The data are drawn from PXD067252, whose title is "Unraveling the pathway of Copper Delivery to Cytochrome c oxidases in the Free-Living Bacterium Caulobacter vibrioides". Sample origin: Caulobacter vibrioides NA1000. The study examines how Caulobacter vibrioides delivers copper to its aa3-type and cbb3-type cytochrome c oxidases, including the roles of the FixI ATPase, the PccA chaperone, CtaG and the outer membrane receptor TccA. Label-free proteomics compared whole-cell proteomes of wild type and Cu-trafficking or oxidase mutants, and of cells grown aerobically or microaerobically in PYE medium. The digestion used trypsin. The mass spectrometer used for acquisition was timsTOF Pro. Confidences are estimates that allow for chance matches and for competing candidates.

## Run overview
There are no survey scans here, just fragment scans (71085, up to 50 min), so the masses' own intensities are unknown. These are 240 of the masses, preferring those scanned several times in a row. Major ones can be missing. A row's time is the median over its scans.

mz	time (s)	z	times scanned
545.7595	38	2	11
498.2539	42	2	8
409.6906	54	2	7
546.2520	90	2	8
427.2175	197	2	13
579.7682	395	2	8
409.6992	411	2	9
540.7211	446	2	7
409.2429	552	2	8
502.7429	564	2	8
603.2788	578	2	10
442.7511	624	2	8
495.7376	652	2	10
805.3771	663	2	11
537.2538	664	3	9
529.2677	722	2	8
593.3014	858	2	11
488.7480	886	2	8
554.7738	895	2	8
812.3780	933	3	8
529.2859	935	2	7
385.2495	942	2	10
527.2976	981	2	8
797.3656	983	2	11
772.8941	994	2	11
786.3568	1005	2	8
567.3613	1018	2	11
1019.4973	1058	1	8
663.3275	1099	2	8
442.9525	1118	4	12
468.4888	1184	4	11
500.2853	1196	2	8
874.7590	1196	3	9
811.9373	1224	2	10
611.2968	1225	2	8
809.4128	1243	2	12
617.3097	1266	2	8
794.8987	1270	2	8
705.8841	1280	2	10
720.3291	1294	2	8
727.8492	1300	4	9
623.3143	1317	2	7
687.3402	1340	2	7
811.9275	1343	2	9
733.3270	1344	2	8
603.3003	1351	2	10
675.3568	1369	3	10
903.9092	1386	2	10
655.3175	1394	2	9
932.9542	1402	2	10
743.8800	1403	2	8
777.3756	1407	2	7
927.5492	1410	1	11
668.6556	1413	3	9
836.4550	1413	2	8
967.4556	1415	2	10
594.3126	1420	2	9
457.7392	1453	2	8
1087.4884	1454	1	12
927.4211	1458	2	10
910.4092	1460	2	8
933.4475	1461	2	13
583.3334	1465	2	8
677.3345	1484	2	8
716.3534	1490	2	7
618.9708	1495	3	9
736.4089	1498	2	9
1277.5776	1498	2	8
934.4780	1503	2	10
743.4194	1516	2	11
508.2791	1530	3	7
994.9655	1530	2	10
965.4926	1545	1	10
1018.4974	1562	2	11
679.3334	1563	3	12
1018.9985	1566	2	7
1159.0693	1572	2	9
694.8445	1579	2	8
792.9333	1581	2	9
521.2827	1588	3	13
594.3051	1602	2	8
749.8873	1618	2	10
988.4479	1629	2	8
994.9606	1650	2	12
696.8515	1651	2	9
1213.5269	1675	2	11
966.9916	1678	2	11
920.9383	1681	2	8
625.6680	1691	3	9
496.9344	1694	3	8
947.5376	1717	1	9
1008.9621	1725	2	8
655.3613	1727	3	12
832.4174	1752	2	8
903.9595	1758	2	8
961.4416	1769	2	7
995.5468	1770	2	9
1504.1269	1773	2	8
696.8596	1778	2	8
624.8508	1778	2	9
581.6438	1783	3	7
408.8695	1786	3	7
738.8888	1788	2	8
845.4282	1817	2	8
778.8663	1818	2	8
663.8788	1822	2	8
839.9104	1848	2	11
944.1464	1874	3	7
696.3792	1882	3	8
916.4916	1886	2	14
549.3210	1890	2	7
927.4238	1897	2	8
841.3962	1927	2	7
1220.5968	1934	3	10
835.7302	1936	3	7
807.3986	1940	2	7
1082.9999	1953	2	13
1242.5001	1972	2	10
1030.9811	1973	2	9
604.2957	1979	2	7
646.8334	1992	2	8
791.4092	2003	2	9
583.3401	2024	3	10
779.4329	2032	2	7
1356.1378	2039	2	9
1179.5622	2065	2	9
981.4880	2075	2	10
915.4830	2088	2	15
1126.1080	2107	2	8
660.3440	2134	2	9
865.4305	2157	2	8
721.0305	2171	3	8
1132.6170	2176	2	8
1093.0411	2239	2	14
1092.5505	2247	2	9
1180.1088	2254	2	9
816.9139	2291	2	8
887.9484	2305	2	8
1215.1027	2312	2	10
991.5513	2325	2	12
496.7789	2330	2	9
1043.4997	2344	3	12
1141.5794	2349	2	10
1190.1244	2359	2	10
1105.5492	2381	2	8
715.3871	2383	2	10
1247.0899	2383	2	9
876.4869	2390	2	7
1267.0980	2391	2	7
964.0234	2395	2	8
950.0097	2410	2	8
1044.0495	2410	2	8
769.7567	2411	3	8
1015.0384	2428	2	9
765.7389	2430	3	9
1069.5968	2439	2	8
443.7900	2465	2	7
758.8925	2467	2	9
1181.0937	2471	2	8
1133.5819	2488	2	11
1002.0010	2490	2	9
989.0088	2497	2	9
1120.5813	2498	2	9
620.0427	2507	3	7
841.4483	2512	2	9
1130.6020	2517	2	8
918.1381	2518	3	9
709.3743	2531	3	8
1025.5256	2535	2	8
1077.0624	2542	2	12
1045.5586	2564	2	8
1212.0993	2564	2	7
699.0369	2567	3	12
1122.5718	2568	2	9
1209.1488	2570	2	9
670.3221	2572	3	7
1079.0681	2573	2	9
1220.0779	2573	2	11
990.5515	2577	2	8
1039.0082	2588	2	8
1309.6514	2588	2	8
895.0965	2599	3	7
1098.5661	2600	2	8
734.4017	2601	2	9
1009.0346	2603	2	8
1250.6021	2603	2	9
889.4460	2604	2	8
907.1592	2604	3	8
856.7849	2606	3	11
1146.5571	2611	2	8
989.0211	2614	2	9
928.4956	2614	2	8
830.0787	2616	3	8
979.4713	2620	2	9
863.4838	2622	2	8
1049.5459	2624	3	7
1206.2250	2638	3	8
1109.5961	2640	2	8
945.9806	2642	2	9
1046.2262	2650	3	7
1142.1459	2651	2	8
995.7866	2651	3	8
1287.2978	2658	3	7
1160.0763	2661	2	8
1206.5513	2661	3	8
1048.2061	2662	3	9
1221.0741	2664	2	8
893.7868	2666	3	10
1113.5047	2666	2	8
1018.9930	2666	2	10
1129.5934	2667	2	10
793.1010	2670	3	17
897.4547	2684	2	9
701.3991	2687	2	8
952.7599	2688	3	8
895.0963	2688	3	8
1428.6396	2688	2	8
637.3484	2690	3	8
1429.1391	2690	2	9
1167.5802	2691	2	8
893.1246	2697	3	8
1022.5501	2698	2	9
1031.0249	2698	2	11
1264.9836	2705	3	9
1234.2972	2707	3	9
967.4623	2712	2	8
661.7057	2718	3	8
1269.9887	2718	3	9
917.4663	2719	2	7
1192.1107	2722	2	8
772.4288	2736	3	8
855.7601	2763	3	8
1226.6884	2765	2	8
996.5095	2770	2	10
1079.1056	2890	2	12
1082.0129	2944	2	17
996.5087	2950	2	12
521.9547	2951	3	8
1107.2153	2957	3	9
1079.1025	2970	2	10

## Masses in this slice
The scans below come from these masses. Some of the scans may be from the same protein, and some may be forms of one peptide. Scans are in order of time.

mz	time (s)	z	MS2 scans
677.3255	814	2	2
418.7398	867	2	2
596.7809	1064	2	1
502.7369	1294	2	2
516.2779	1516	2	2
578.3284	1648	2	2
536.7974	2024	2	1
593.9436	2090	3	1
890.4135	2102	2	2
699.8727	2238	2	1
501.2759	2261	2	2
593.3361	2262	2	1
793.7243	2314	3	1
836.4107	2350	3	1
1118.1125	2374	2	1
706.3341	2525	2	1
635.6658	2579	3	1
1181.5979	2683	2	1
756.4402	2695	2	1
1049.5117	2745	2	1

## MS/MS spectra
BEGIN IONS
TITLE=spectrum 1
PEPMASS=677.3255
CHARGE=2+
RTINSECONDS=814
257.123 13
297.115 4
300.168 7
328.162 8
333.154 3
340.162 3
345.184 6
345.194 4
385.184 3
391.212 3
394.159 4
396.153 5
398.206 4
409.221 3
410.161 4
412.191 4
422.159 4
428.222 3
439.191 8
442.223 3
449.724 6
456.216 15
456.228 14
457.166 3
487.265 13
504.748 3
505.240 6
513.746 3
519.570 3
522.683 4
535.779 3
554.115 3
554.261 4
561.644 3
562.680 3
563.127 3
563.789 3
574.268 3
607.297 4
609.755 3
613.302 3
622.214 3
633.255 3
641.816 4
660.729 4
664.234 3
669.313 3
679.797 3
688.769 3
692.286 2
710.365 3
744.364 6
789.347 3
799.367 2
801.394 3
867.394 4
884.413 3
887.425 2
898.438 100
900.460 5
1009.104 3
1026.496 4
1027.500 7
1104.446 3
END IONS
Fragment annotation: 487.265: y(5), 744.364: y(8), 801.394: y(9), 898.438: y(10), 449.724: y(10)²⁺, 1026.496: y(11), 513.746: y(11)²⁺, 641.816: y(14)²⁺, 257.123: b(3), 328.162: b(4), 456.216: b(5), 867.394: b(10), 504.748: y(11)-H2O²⁺, 505.240: y(11)-NH3²⁺, 439.191: b(5)-NH3, 300.168: a(4), 428.222: a(5), 340.162: QPGG internal, 385.184: ANAQ internal
Potential peptides:
1. AANAQPGGAEPSGAR (almost certain, 99%)
Protein: FecR family protein (CCNA_02791, A0A0H3CBH1)

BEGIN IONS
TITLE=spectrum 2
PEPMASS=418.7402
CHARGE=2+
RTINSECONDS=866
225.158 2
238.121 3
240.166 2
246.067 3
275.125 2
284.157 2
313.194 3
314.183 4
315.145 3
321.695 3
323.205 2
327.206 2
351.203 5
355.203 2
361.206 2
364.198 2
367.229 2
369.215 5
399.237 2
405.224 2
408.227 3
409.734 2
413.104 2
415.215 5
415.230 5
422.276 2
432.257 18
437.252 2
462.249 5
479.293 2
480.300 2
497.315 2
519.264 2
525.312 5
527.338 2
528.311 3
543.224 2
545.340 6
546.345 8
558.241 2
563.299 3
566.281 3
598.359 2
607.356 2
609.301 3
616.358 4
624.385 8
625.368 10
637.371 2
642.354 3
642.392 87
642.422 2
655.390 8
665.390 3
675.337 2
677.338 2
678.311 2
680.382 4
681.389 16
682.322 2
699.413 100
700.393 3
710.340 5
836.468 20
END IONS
Fragment annotation: 432.257: y(4), 545.340: y(5), 642.392: y(6), 699.413: y(7), 405.224: b(4), 462.249: b(5), 563.299: b(6), 415.230: y(4)-NH3, 528.311: y(5)-NH3, 624.385: y(6)-H2O, 625.368: y(6)-NH3, 409.734: parent-H2O²⁺, 836.468: parent, 369.215: PIGT internal
Potential peptides:
1. HGPIGTVR (almost certain, 99%)
Protein: Replicative DNA helicase (CCNA_01737, A0A0H3C7A8)

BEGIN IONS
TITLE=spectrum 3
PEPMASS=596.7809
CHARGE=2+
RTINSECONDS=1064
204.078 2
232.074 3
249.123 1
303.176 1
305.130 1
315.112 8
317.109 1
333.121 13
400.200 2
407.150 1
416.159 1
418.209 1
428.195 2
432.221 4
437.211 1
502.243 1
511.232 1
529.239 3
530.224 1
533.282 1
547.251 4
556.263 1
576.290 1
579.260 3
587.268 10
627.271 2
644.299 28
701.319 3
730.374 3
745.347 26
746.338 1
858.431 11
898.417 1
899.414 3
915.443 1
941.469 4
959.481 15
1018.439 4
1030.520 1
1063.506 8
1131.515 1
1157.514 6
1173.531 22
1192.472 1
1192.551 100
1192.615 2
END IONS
Fragment annotation: 437.211: y(3), 730.374: y(5), 1063.506: y(8), 1018.439: b(8), 576.290: y(4)-NH3, 898.417: y(7)-H2O, 899.414: y(7)-NH3, 249.123: a(2), 1192.551: parent
Potential peptides:
1. EFGEHRFDR (highly likely, 90%)
Protein: Transcription antitermination protein NusB (nusB, B8H535)
Likely also present: C(cam)ATITPDEQR, charge 2, m/z 595.78; its peaks: 232.074: b(2), 303.176: y(2), 333.121: b(3), 432.221: y(3), 547.251: b(5), 644.299: y(5), 745.347: y(6), 858.431: y(7), 959.481: y(8), 1030.520: y(9)

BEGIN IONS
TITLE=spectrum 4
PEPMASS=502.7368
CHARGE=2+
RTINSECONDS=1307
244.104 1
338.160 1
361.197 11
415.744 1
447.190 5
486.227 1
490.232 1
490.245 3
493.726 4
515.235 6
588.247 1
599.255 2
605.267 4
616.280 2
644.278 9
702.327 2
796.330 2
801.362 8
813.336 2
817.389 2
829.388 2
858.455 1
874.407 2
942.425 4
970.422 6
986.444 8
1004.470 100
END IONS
Fragment annotation: 361.197: y(2), 490.245: y(3), 605.267: y(4), 515.235: b(4), 644.278: b(5), 801.362: y(6)-NH3, 813.336: b(6)-NH3, 616.280: a(5), 1004.470: parent
Potential peptides:
1. WGRDEWR (almost certain, 99%)
Protein: Conserved transmembrane protein (CCNA_02679, A0A0H3CCQ7)

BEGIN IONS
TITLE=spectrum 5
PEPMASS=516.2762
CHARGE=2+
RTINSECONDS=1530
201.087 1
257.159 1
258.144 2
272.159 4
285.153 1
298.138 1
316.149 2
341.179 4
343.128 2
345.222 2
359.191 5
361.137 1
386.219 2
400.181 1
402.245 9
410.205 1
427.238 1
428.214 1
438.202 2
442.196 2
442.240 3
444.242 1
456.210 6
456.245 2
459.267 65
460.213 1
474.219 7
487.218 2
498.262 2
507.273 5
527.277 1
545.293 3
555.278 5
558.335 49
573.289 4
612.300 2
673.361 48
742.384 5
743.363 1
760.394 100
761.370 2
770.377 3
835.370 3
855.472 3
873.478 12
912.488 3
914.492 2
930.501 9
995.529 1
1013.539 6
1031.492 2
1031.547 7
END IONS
Fragment annotation: 345.222: y(3), 402.245: y(4), 459.267: y(5), 558.335: y(6), 673.361: y(7), 760.394: y(8), 873.478: y(9), 930.501: y(10), 272.159: b(3), 359.191: b(4), 474.219: b(5), 573.289: b(6), 257.159: y(2)-NH3, 442.240: y(5)-NH3, 742.384: y(8)-H2O, 743.363: y(8)-NH3, 855.472: y(9)-H2O, 912.488: y(10)-H2O, 341.179: b(4)-H2O, 456.210: b(5)-H2O, 555.278: b(6)-H2O, 612.300: b(7)-H2O, 545.293: a(6), 507.273: parent-H2O²⁺, 1031.547: parent, 258.144: GLS internal, 285.153: VGGA internal, 298.138: LSD-H2O internal, 316.149: LSD internal
Potential peptides:
1. TGLSDVGGAVR (almost certain, 99%)
Protein: Conserved transmembrane protein (CCNA_02679, A0A0H3CCQ7)

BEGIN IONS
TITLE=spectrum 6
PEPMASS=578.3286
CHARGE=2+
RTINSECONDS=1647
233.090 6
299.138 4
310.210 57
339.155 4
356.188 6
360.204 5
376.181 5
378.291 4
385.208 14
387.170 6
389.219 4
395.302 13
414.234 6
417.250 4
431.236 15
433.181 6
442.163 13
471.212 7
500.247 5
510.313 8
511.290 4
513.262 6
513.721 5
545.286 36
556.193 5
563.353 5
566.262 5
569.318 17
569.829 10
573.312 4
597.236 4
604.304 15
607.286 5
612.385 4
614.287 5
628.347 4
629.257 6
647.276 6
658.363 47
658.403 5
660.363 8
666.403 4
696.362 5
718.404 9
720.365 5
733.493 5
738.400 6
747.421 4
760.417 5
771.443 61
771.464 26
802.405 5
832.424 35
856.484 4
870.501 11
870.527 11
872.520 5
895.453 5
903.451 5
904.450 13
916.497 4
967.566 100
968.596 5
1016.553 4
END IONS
Fragment annotation: 360.204: y(3), 431.236: y(4), 545.286: y(5), 658.363: y(6), 771.443: y(7), 870.527: y(8), 967.566: y(9), 385.208: b(4), 569.318: parent-H2O²⁺, 310.210: PVI internal
Potential peptides:
1. STPVILNAGQR (almost certain, 99%)
Protein: FecR family protein (CCNA_02791, A0A0H3CBH1)

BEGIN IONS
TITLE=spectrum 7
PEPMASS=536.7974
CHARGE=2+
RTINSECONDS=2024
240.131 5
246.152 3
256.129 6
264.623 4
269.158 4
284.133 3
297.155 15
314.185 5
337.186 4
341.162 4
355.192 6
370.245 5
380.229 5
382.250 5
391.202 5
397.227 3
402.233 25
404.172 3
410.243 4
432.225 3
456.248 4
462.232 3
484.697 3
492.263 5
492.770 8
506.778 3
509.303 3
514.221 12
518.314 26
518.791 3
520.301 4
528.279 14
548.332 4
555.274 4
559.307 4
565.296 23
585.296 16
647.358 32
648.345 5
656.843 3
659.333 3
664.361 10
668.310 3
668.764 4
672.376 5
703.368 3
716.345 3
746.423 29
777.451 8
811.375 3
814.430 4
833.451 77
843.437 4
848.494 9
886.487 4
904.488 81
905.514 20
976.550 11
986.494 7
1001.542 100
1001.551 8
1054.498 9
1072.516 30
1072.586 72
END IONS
Fragment annotation: 518.314: y(4), 647.358: y(5), 746.423: y(6), 833.451: y(7), 904.488: y(8), 1001.542: y(9), 240.131: b(3), 555.274: b(6), 370.245: y(3)-NH3, 886.487: y(8)-H2O, 492.263: y(9)-H2O²⁺, 492.770: y(9)-NH3²⁺, 668.310: b(7)-H2O, 528.279: parent-NH3²⁺, 256.129: PAS internal
Potential peptides:
1. APASVEMVLR (almost certain, 99%)
Protein: Uncharacterized protein (CCNA_02395, A0A0H3C9P1)

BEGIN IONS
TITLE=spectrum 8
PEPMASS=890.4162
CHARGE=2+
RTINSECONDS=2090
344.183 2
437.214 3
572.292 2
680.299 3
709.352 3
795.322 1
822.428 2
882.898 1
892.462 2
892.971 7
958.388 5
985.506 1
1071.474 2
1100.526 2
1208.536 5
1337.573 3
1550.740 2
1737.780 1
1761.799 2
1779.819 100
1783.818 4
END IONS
Fragment annotation: 437.214: y(3), 680.299: y(5), 795.322: y(6), 958.388: y(7), 1071.474: y(8), 1208.536: y(9), 1337.573: y(10), 344.183: b(3), 572.292: b(5), 709.352: b(6), 822.428: b(7), 985.506: b(8), 1100.526: b(9), 1779.819: parent
Potential peptides:
1. TELVEHLYDQDFDR (almost certain, 99%)
Protein: Two-component response regulator (CCNA_02854, A0A0H3CBM5)

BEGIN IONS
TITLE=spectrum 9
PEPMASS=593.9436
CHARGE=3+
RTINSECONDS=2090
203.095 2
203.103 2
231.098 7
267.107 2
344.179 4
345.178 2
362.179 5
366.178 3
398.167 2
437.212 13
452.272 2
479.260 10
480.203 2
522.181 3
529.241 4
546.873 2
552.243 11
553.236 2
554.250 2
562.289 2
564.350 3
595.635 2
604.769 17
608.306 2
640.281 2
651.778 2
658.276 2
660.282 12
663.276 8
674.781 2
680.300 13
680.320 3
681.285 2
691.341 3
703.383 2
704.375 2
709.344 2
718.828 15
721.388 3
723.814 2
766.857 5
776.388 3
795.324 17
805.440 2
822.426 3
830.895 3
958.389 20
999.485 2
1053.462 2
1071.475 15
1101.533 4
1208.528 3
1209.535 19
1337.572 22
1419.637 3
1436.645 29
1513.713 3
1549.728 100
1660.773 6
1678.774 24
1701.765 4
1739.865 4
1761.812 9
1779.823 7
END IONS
Same neutral mass as scan 8, in a different charge state and at about the same time. Shared peaks include that scan's b(7), y(3), y(5), y(6), y(7), y(8), y(9) and y(10).
Fragment annotation: 437.212: y(3), 552.243: y(4), 680.300: y(5), 795.324: y(6), 398.167: y(6)²⁺, 958.389: y(7), 1071.475: y(8), 1208.528: y(9), 604.769: y(9)²⁺, 1337.572: y(10), 1436.645: y(11), 718.828: y(11)²⁺, 1549.728: y(12), 1678.774: y(13), 231.098: b(2), 344.179: b(3), 709.344: b(6), 822.426: b(7), 663.276: y(5)-NH3, 1053.462: y(8)-H2O, 660.282: y(10)-H2O²⁺, 766.857: y(12)-NH3²⁺, 1660.773: y(13)-H2O, 691.341: b(6)-H2O, 203.103: a(2), 1779.823: parent, 267.107: EH internal, 366.178: VEH internal, 479.260: LVEH internal, 522.181: YDQD internal, 529.241: HLYD internal
Potential peptides:
1. TELVEHLYDQDFDR (almost certain, 99%)
Protein: Two-component response regulator (CCNA_02854, A0A0H3CBM5)

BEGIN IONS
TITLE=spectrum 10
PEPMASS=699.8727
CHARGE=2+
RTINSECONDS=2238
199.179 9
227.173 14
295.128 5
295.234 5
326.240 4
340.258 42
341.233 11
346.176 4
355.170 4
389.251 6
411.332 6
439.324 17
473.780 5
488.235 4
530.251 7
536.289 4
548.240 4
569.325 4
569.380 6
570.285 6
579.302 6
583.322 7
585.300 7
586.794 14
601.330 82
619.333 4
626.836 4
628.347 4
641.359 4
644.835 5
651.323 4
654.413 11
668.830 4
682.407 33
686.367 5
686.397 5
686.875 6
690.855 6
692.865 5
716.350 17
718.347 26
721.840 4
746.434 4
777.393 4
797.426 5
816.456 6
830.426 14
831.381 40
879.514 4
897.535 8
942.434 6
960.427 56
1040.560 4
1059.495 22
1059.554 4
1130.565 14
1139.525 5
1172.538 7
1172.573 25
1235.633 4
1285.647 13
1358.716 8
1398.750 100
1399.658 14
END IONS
Fragment annotation: 389.251: y(3), 601.330: y(5), 716.350: y(6), 831.381: y(7), 960.427: y(8), 1059.495: y(9), 530.251: y(9)²⁺, 1172.573: y(10), 586.794: y(10)²⁺, 1285.647: y(11), 227.173: b(2), 340.258: b(3), 439.324: b(4), 583.322: y(5)-H2O, 942.434: y(8)-H2O, 199.179: a(2), 411.332: a(4), 1398.750: parent, 326.240: LLV internal
Potential peptides:
1. ILLVEDDPDLTR (highly likely, 90%)
Protein: Two-component response regulator (CCNA_02854, A0A0H3CBM5)

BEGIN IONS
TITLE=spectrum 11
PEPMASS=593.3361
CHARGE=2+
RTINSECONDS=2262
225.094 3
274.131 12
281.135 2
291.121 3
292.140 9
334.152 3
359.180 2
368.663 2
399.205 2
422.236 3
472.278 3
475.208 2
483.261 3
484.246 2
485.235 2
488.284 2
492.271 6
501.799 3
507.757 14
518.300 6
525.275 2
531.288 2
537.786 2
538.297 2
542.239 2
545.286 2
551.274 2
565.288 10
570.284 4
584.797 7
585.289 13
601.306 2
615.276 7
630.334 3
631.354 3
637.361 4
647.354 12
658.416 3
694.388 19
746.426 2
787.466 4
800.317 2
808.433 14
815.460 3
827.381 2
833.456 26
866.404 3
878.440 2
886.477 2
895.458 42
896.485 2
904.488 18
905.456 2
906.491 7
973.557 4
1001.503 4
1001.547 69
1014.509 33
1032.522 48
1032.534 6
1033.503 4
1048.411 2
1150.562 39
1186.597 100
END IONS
Compared with scan 7, the neutral mass is about 113.08 Da heavier. The peaks in common include that scan's y(5), y(6), y(7), y(8) and y(9).
Fragment annotation: 647.354: y(5), 746.426: y(6), 833.456: y(7), 904.488: y(8), 1001.547: y(9), 630.334: y(5)-NH3, 886.477: y(8)-H2O, 492.271: y(9)-H2O²⁺, 422.236: b(5)-H2O
Potential peptides:
1. LAPASVEMVLR (almost certain, 99%)
Protein: Uncharacterized protein (CCNA_02395, A0A0H3C9P1)

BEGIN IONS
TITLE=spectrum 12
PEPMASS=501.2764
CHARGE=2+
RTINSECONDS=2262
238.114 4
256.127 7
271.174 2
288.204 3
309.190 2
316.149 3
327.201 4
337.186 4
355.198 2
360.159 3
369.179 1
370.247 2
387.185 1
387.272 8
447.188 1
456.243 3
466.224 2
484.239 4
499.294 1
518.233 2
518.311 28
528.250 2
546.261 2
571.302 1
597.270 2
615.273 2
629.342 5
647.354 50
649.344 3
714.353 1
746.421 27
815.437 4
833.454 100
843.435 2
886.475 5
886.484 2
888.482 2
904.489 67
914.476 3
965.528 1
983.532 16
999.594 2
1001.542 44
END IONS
Compared with scan 7, the neutral mass is about 71.04 Da lighter. Recurring here: scan 7's y(4), y(5), y(6), y(7) and y(8). Shifted by that mass: scan 7's b(6) to 484.239 (b(5) here).
Fragment annotation: 288.204: y(2), 387.272: y(3), 518.311: y(4), 647.354: y(5), 746.421: y(6), 833.454: y(7), 904.489: y(8), 256.127: b(3), 355.198: b(4), 484.239: b(5), 615.273: b(6), 714.353: b(7), 271.174: y(2)-NH3, 370.247: y(3)-NH3, 629.342: y(5)-H2O, 815.437: y(7)-H2O, 886.484: y(8)-H2O, 238.114: b(3)-H2O, 337.186: b(4)-H2O, 466.224: b(5)-H2O, 597.270: b(6)-H2O, 327.201: a(4), 456.243: a(5), 1001.542: parent, 316.149: SVE internal, 360.159: VEM internal, 387.185: ASVE internal, 447.188: SVEM internal
Potential peptides:
1. PASVEMVLR (almost certain, 99%)
Protein: Uncharacterized protein (CCNA_02395, A0A0H3C9P1)

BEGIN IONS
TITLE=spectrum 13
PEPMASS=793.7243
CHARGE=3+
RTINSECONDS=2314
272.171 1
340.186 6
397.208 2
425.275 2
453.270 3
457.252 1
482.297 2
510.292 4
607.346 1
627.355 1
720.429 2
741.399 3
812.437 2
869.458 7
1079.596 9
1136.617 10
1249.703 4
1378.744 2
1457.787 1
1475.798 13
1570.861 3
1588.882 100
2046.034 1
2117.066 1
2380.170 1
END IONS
Fragment annotation: 2046.034: y(18), 2117.066: y(19)
Potential peptides:
1. FDAGADDYLAKPFHTEELLAR (about even, 50%)
Protein: Two-component response regulator (CCNA_02854, A0A0H3CBM5), if the peptide is right

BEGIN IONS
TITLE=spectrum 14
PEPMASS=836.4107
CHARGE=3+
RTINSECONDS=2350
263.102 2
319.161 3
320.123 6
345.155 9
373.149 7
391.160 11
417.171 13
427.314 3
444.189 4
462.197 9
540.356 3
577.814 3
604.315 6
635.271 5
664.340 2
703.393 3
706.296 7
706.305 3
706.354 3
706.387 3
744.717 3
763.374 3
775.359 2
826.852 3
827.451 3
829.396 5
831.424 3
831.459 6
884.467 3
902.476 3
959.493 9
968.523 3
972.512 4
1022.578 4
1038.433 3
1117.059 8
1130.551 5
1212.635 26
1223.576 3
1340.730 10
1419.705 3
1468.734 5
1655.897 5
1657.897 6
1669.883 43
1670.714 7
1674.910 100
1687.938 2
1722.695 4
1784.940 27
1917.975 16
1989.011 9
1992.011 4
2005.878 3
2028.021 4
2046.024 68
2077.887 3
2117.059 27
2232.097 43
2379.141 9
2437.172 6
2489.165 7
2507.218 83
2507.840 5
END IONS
Fragment annotation: 831.459: y(7), 968.523: y(8), 1212.635: y(10), 1340.730: y(11), 706.387: y(12)²⁺, 1687.938: y(14), 1917.975: y(16), 959.493: y(16)²⁺, 1989.011: y(17), 2046.024: y(18), 2117.059: y(19), 2232.097: y(20), 2379.141: y(21), 391.160: b(4), 462.197: b(5), 1669.883: y(14)-H2O, 1784.940: y(15)-H2O, 2028.021: y(18)-H2O, 373.149: b(4)-H2O, 444.189: b(5)-H2O, 2507.218: parent, 263.102: FD internal, 320.123: GFD internal
Potential peptides:
1. AGFDAGADDYLAKPFHTEELLAR (almost certain, 99%)
Protein: Two-component response regulator (CCNA_02854, A0A0H3CBM5)

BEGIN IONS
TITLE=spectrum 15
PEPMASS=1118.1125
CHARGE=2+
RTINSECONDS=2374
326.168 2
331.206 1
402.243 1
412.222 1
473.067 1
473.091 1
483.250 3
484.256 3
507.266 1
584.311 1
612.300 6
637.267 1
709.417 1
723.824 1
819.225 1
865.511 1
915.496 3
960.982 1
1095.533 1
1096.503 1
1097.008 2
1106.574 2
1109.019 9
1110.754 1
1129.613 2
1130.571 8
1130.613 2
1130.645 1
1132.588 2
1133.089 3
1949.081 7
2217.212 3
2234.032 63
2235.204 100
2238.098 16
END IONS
Fragment annotation: 331.206: y(3), 402.243: y(4), 915.496: y(10), 1129.613: y(12), 1949.081: y(21), 483.250: b(6), 612.300: b(7), 1106.574: b(13), 2235.204: parent, 1130.613: y(12) 13C
Potential peptides:
1. ASGAPVEPGAGIVLTGGASQLAGVR (highly likely, 90%)
Protein: Cell division protein FtsA (ftsA, A0A0H3C9K0)

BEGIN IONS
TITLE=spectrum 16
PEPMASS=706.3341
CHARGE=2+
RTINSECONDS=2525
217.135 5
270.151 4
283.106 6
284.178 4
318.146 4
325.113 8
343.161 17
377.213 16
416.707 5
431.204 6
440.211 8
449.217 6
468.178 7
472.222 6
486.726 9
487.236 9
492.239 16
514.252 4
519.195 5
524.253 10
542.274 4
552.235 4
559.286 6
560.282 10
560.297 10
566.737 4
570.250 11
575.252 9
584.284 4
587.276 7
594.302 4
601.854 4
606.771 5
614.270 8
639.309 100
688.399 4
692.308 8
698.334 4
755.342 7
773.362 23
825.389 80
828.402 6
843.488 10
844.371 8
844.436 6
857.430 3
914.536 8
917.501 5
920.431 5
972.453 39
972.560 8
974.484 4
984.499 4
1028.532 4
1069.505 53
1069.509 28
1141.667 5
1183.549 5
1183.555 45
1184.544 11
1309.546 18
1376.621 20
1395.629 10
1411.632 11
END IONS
Fragment annotation: 377.213: y(3), 492.239: y(4), 639.309: y(5), 825.389: y(6), 972.453: y(7), 486.726: y(7)²⁺, 1069.509: y(8), 1183.555: y(9), 343.161: b(3), 440.211: b(4), 587.276: b(5), 773.362: b(6), 920.431: b(7), 570.250: b(5)-NH3, 755.342: b(6)-H2O, 559.286: a(5), 431.204: PFW internal
Potential peptides:
1. LDNPFWFDTTR (almost certain, 99%)
Protein: histidine kinase (CCNA_03027, A0A0H3CDR0)

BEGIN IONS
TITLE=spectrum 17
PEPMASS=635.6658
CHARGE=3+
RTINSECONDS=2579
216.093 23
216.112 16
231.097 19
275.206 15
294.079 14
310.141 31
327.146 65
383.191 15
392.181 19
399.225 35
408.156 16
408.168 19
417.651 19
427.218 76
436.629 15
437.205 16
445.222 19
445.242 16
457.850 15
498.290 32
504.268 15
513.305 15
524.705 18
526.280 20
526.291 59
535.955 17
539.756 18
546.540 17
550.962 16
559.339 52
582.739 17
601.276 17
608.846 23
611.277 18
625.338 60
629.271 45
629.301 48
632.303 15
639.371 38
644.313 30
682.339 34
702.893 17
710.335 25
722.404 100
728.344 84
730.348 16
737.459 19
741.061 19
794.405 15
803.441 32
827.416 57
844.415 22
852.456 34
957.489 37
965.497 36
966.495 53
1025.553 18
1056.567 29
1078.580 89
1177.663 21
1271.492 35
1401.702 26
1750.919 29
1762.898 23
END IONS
Fragment annotation: 559.339: y(5), 722.404: y(6), 965.497: y(8), 1078.580: y(9), 1177.663: y(10), 629.271: b(6), 728.344: b(7), 827.416: b(8), 611.277: b(6)-H2O, 710.335: b(7)-H2O, 392.181: EYV internal, 427.218: VPTE internal, 639.371: PTEVVI internal
Potential peptides:
1. SDVPTEVVINEYVEIAK (highly likely, 90%)
Protein: Transcription antitermination protein NusB (nusB, B8H535)

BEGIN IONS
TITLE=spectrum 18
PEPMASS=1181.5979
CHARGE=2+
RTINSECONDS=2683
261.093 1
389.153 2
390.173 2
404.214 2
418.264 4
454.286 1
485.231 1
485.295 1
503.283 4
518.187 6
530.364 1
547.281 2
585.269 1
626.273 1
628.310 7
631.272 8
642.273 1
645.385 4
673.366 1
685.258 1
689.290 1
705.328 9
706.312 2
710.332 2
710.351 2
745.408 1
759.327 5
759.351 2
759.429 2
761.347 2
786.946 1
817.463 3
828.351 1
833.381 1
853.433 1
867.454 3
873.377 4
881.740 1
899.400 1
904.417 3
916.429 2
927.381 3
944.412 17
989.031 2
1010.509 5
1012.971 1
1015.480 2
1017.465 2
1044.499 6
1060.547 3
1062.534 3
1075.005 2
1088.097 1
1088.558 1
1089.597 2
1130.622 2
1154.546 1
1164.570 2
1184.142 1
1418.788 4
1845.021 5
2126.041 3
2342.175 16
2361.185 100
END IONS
Fragment annotation: 418.264: y(4), 645.385: y(7), 817.463: y(9), 1418.788: y(14), 745.408: y(15)²⁺, 1845.021: y(18), 1088.558: y(21)²⁺, 389.153: b(4), 518.187: b(5), 631.272: b(6), 759.327: b(7), 873.377: b(8), 944.412: b(9), 1154.546: b(11), 927.381: b(9)-NH3, 485.231: ELQN internal
Potential peptides:
1. DAAMELQNAPLYIDATGGISIAK (almost certain, 99%)
Protein: Replicative DNA helicase (CCNA_01737, A0A0H3C7A8)
Likely also present: LVNWDPQFQTAISDLEVEQK, charge 2, m/z 1180.59; its peaks: 404.214: y(3), 503.283: y(4), 628.310: b(5), 1060.547: y(9)

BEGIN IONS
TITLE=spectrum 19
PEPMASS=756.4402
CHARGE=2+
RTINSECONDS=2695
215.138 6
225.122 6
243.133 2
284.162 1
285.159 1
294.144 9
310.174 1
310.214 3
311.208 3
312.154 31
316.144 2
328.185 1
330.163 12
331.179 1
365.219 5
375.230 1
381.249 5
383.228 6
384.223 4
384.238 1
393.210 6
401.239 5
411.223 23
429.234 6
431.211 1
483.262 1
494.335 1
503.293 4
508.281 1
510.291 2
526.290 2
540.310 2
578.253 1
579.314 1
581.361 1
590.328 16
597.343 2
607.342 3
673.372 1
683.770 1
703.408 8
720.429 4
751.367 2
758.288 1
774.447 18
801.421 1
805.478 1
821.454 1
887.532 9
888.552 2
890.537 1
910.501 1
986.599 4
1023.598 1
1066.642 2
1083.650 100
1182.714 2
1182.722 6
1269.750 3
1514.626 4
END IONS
Fragment annotation: 375.230: y(3), 503.293: y(4), 590.328: y(5), 703.408: y(6), 774.447: y(7), 887.532: y(8), 986.599: y(9), 1083.650: y(10), 1182.722: y(11), 1269.750: y(12), 243.133: b(2), 330.163: b(3), 429.234: b(4), 526.290: b(5), 225.122: b(2)-H2O, 312.154: b(3)-H2O, 411.223: b(4)-H2O, 508.281: b(5)-H2O, 607.342: b(6)-H2O, 720.429: b(7)-H2O, 215.138: a(2), 401.239: a(4), 284.162: SVP internal, 310.214: PVI internal, 381.249: PVIA internal, 383.228: SVPV internal, 494.335: PVIAL internal, 581.361: PVIALS internal
Potential peptides:
1. ELSVPVIALSQLSR (almost certain, 99%)
Protein: Replicative DNA helicase (CCNA_01737, A0A0H3C7A8)

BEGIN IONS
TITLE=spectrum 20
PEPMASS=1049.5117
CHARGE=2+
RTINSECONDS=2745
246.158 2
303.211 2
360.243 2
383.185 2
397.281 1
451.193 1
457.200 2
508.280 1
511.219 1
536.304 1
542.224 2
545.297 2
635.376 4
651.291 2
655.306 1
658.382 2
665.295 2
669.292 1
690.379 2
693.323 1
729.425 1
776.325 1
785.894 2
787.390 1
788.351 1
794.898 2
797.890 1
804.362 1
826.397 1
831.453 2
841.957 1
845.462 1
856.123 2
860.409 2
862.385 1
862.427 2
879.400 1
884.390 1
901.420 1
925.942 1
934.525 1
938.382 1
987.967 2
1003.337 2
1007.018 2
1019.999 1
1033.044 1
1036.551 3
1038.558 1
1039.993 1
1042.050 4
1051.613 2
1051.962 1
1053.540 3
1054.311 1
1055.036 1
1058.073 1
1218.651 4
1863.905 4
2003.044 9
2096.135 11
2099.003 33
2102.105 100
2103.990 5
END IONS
Fragment annotation: 246.158: y(2), 545.297: y(5), 658.382: y(6), 729.425: y(7), 1863.905: y(18), 511.219: b(4), 665.295: b(6), 938.382: b(9), 785.894: y(16)-NH3²⁺, 776.325: b(7)-H2O
Potential peptides:
1. SFFEGPESGFINGALDAIAR (highly likely, 90%)
Protein: Transcription antitermination protein NusB (nusB, B8H535)

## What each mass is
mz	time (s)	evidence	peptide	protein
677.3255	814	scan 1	AANAQPGGAEPSGAR	FecR family protein (A0A0H3CBH1)
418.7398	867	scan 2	HGPIGTVR	Replicative DNA helicase (A0A0H3C7A8)
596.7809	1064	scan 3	EFGEHRFDR	nusB
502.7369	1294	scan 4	WGRDEWR	Conserved transmembrane protein (A0A0H3CCQ7)
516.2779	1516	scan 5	TGLSDVGGAVR	Conserved transmembrane protein (A0A0H3CCQ7)
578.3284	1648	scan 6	STPVILNAGQR	FecR family protein (A0A0H3CBH1)
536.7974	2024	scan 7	APASVEMVLR	Uncharacterized protein (A0A0H3C9P1)
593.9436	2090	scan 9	TELVEHLYDQDFDR	Two-component response regulator (A0A0H3CBM5)
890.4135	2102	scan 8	TELVEHLYDQDFDR	Two-component response regulator (A0A0H3CBM5)
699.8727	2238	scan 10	ILLVEDDPDLTR	Two-component response regulator (A0A0H3CBM5)
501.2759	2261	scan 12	PASVEMVLR	Uncharacterized protein (A0A0H3C9P1)
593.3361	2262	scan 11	LAPASVEMVLR	Uncharacterized protein (A0A0H3C9P1)
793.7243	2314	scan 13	FDAGADDYLAKPFHTEELLAR (only a guess)	Two-component response regulator (A0A0H3CBM5), if the peptide is right
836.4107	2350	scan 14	AGFDAGADDYLAKPFHTEELLAR	Two-component response regulator (A0A0H3CBM5)
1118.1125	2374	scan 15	ASGAPVEPGAGIVLTGGASQLAGVR	ftsA
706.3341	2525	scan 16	LDNPFWFDTTR	histidine kinase (A0A0H3CDR0)
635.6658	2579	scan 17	SDVPTEVVINEYVEIAK	nusB
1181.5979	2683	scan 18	DAAMELQNAPLYIDATGGISIAK	Replicative DNA helicase (A0A0H3C7A8)
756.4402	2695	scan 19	ELSVPVIALSQLSR	Replicative DNA helicase (A0A0H3C7A8)
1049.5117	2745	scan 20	SFFEGPESGFINGALDAIAR	nusB

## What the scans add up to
- Scans 1 and 6: 2 peptides of FecR family protein (CCNA_02791, A0A0H3CBH1). These scans cover residues 8-22 and 246-256 of its 357 residues.
- Scans 2, 18 and 19: 3 peptides of Replicative DNA helicase (CCNA_01737, A0A0H3C7A8). These scans cover residues 310-332, 385-398 and 471-478 of its 507 residues.
- Scans 3, 17 and 20: 3 peptides of Transcription antitermination protein NusB (nusB, B8H535). These scans cover residues 36-44 and 109-145 of its 149 residues.
- Scans 4 and 5: 2 peptides of Conserved transmembrane protein (CCNA_02679, A0A0H3CCQ7). These scans cover residues 14-24 and 79-85 of its 250 residues.
- Scans 7, 11 and 12: 3 peptides of Uncharacterized protein (CCNA_02395, A0A0H3C9P1). These scans cover residues 5-15 of its 109 residues.
- Scans 8, 9, 10 and 14: 3 peptides of Two-component response regulator (CCNA_02854, A0A0H3CBM5). These scans cover residues 3-14, 89-111 and 172-185 of its 225 residues. Scan 13 may belong here too.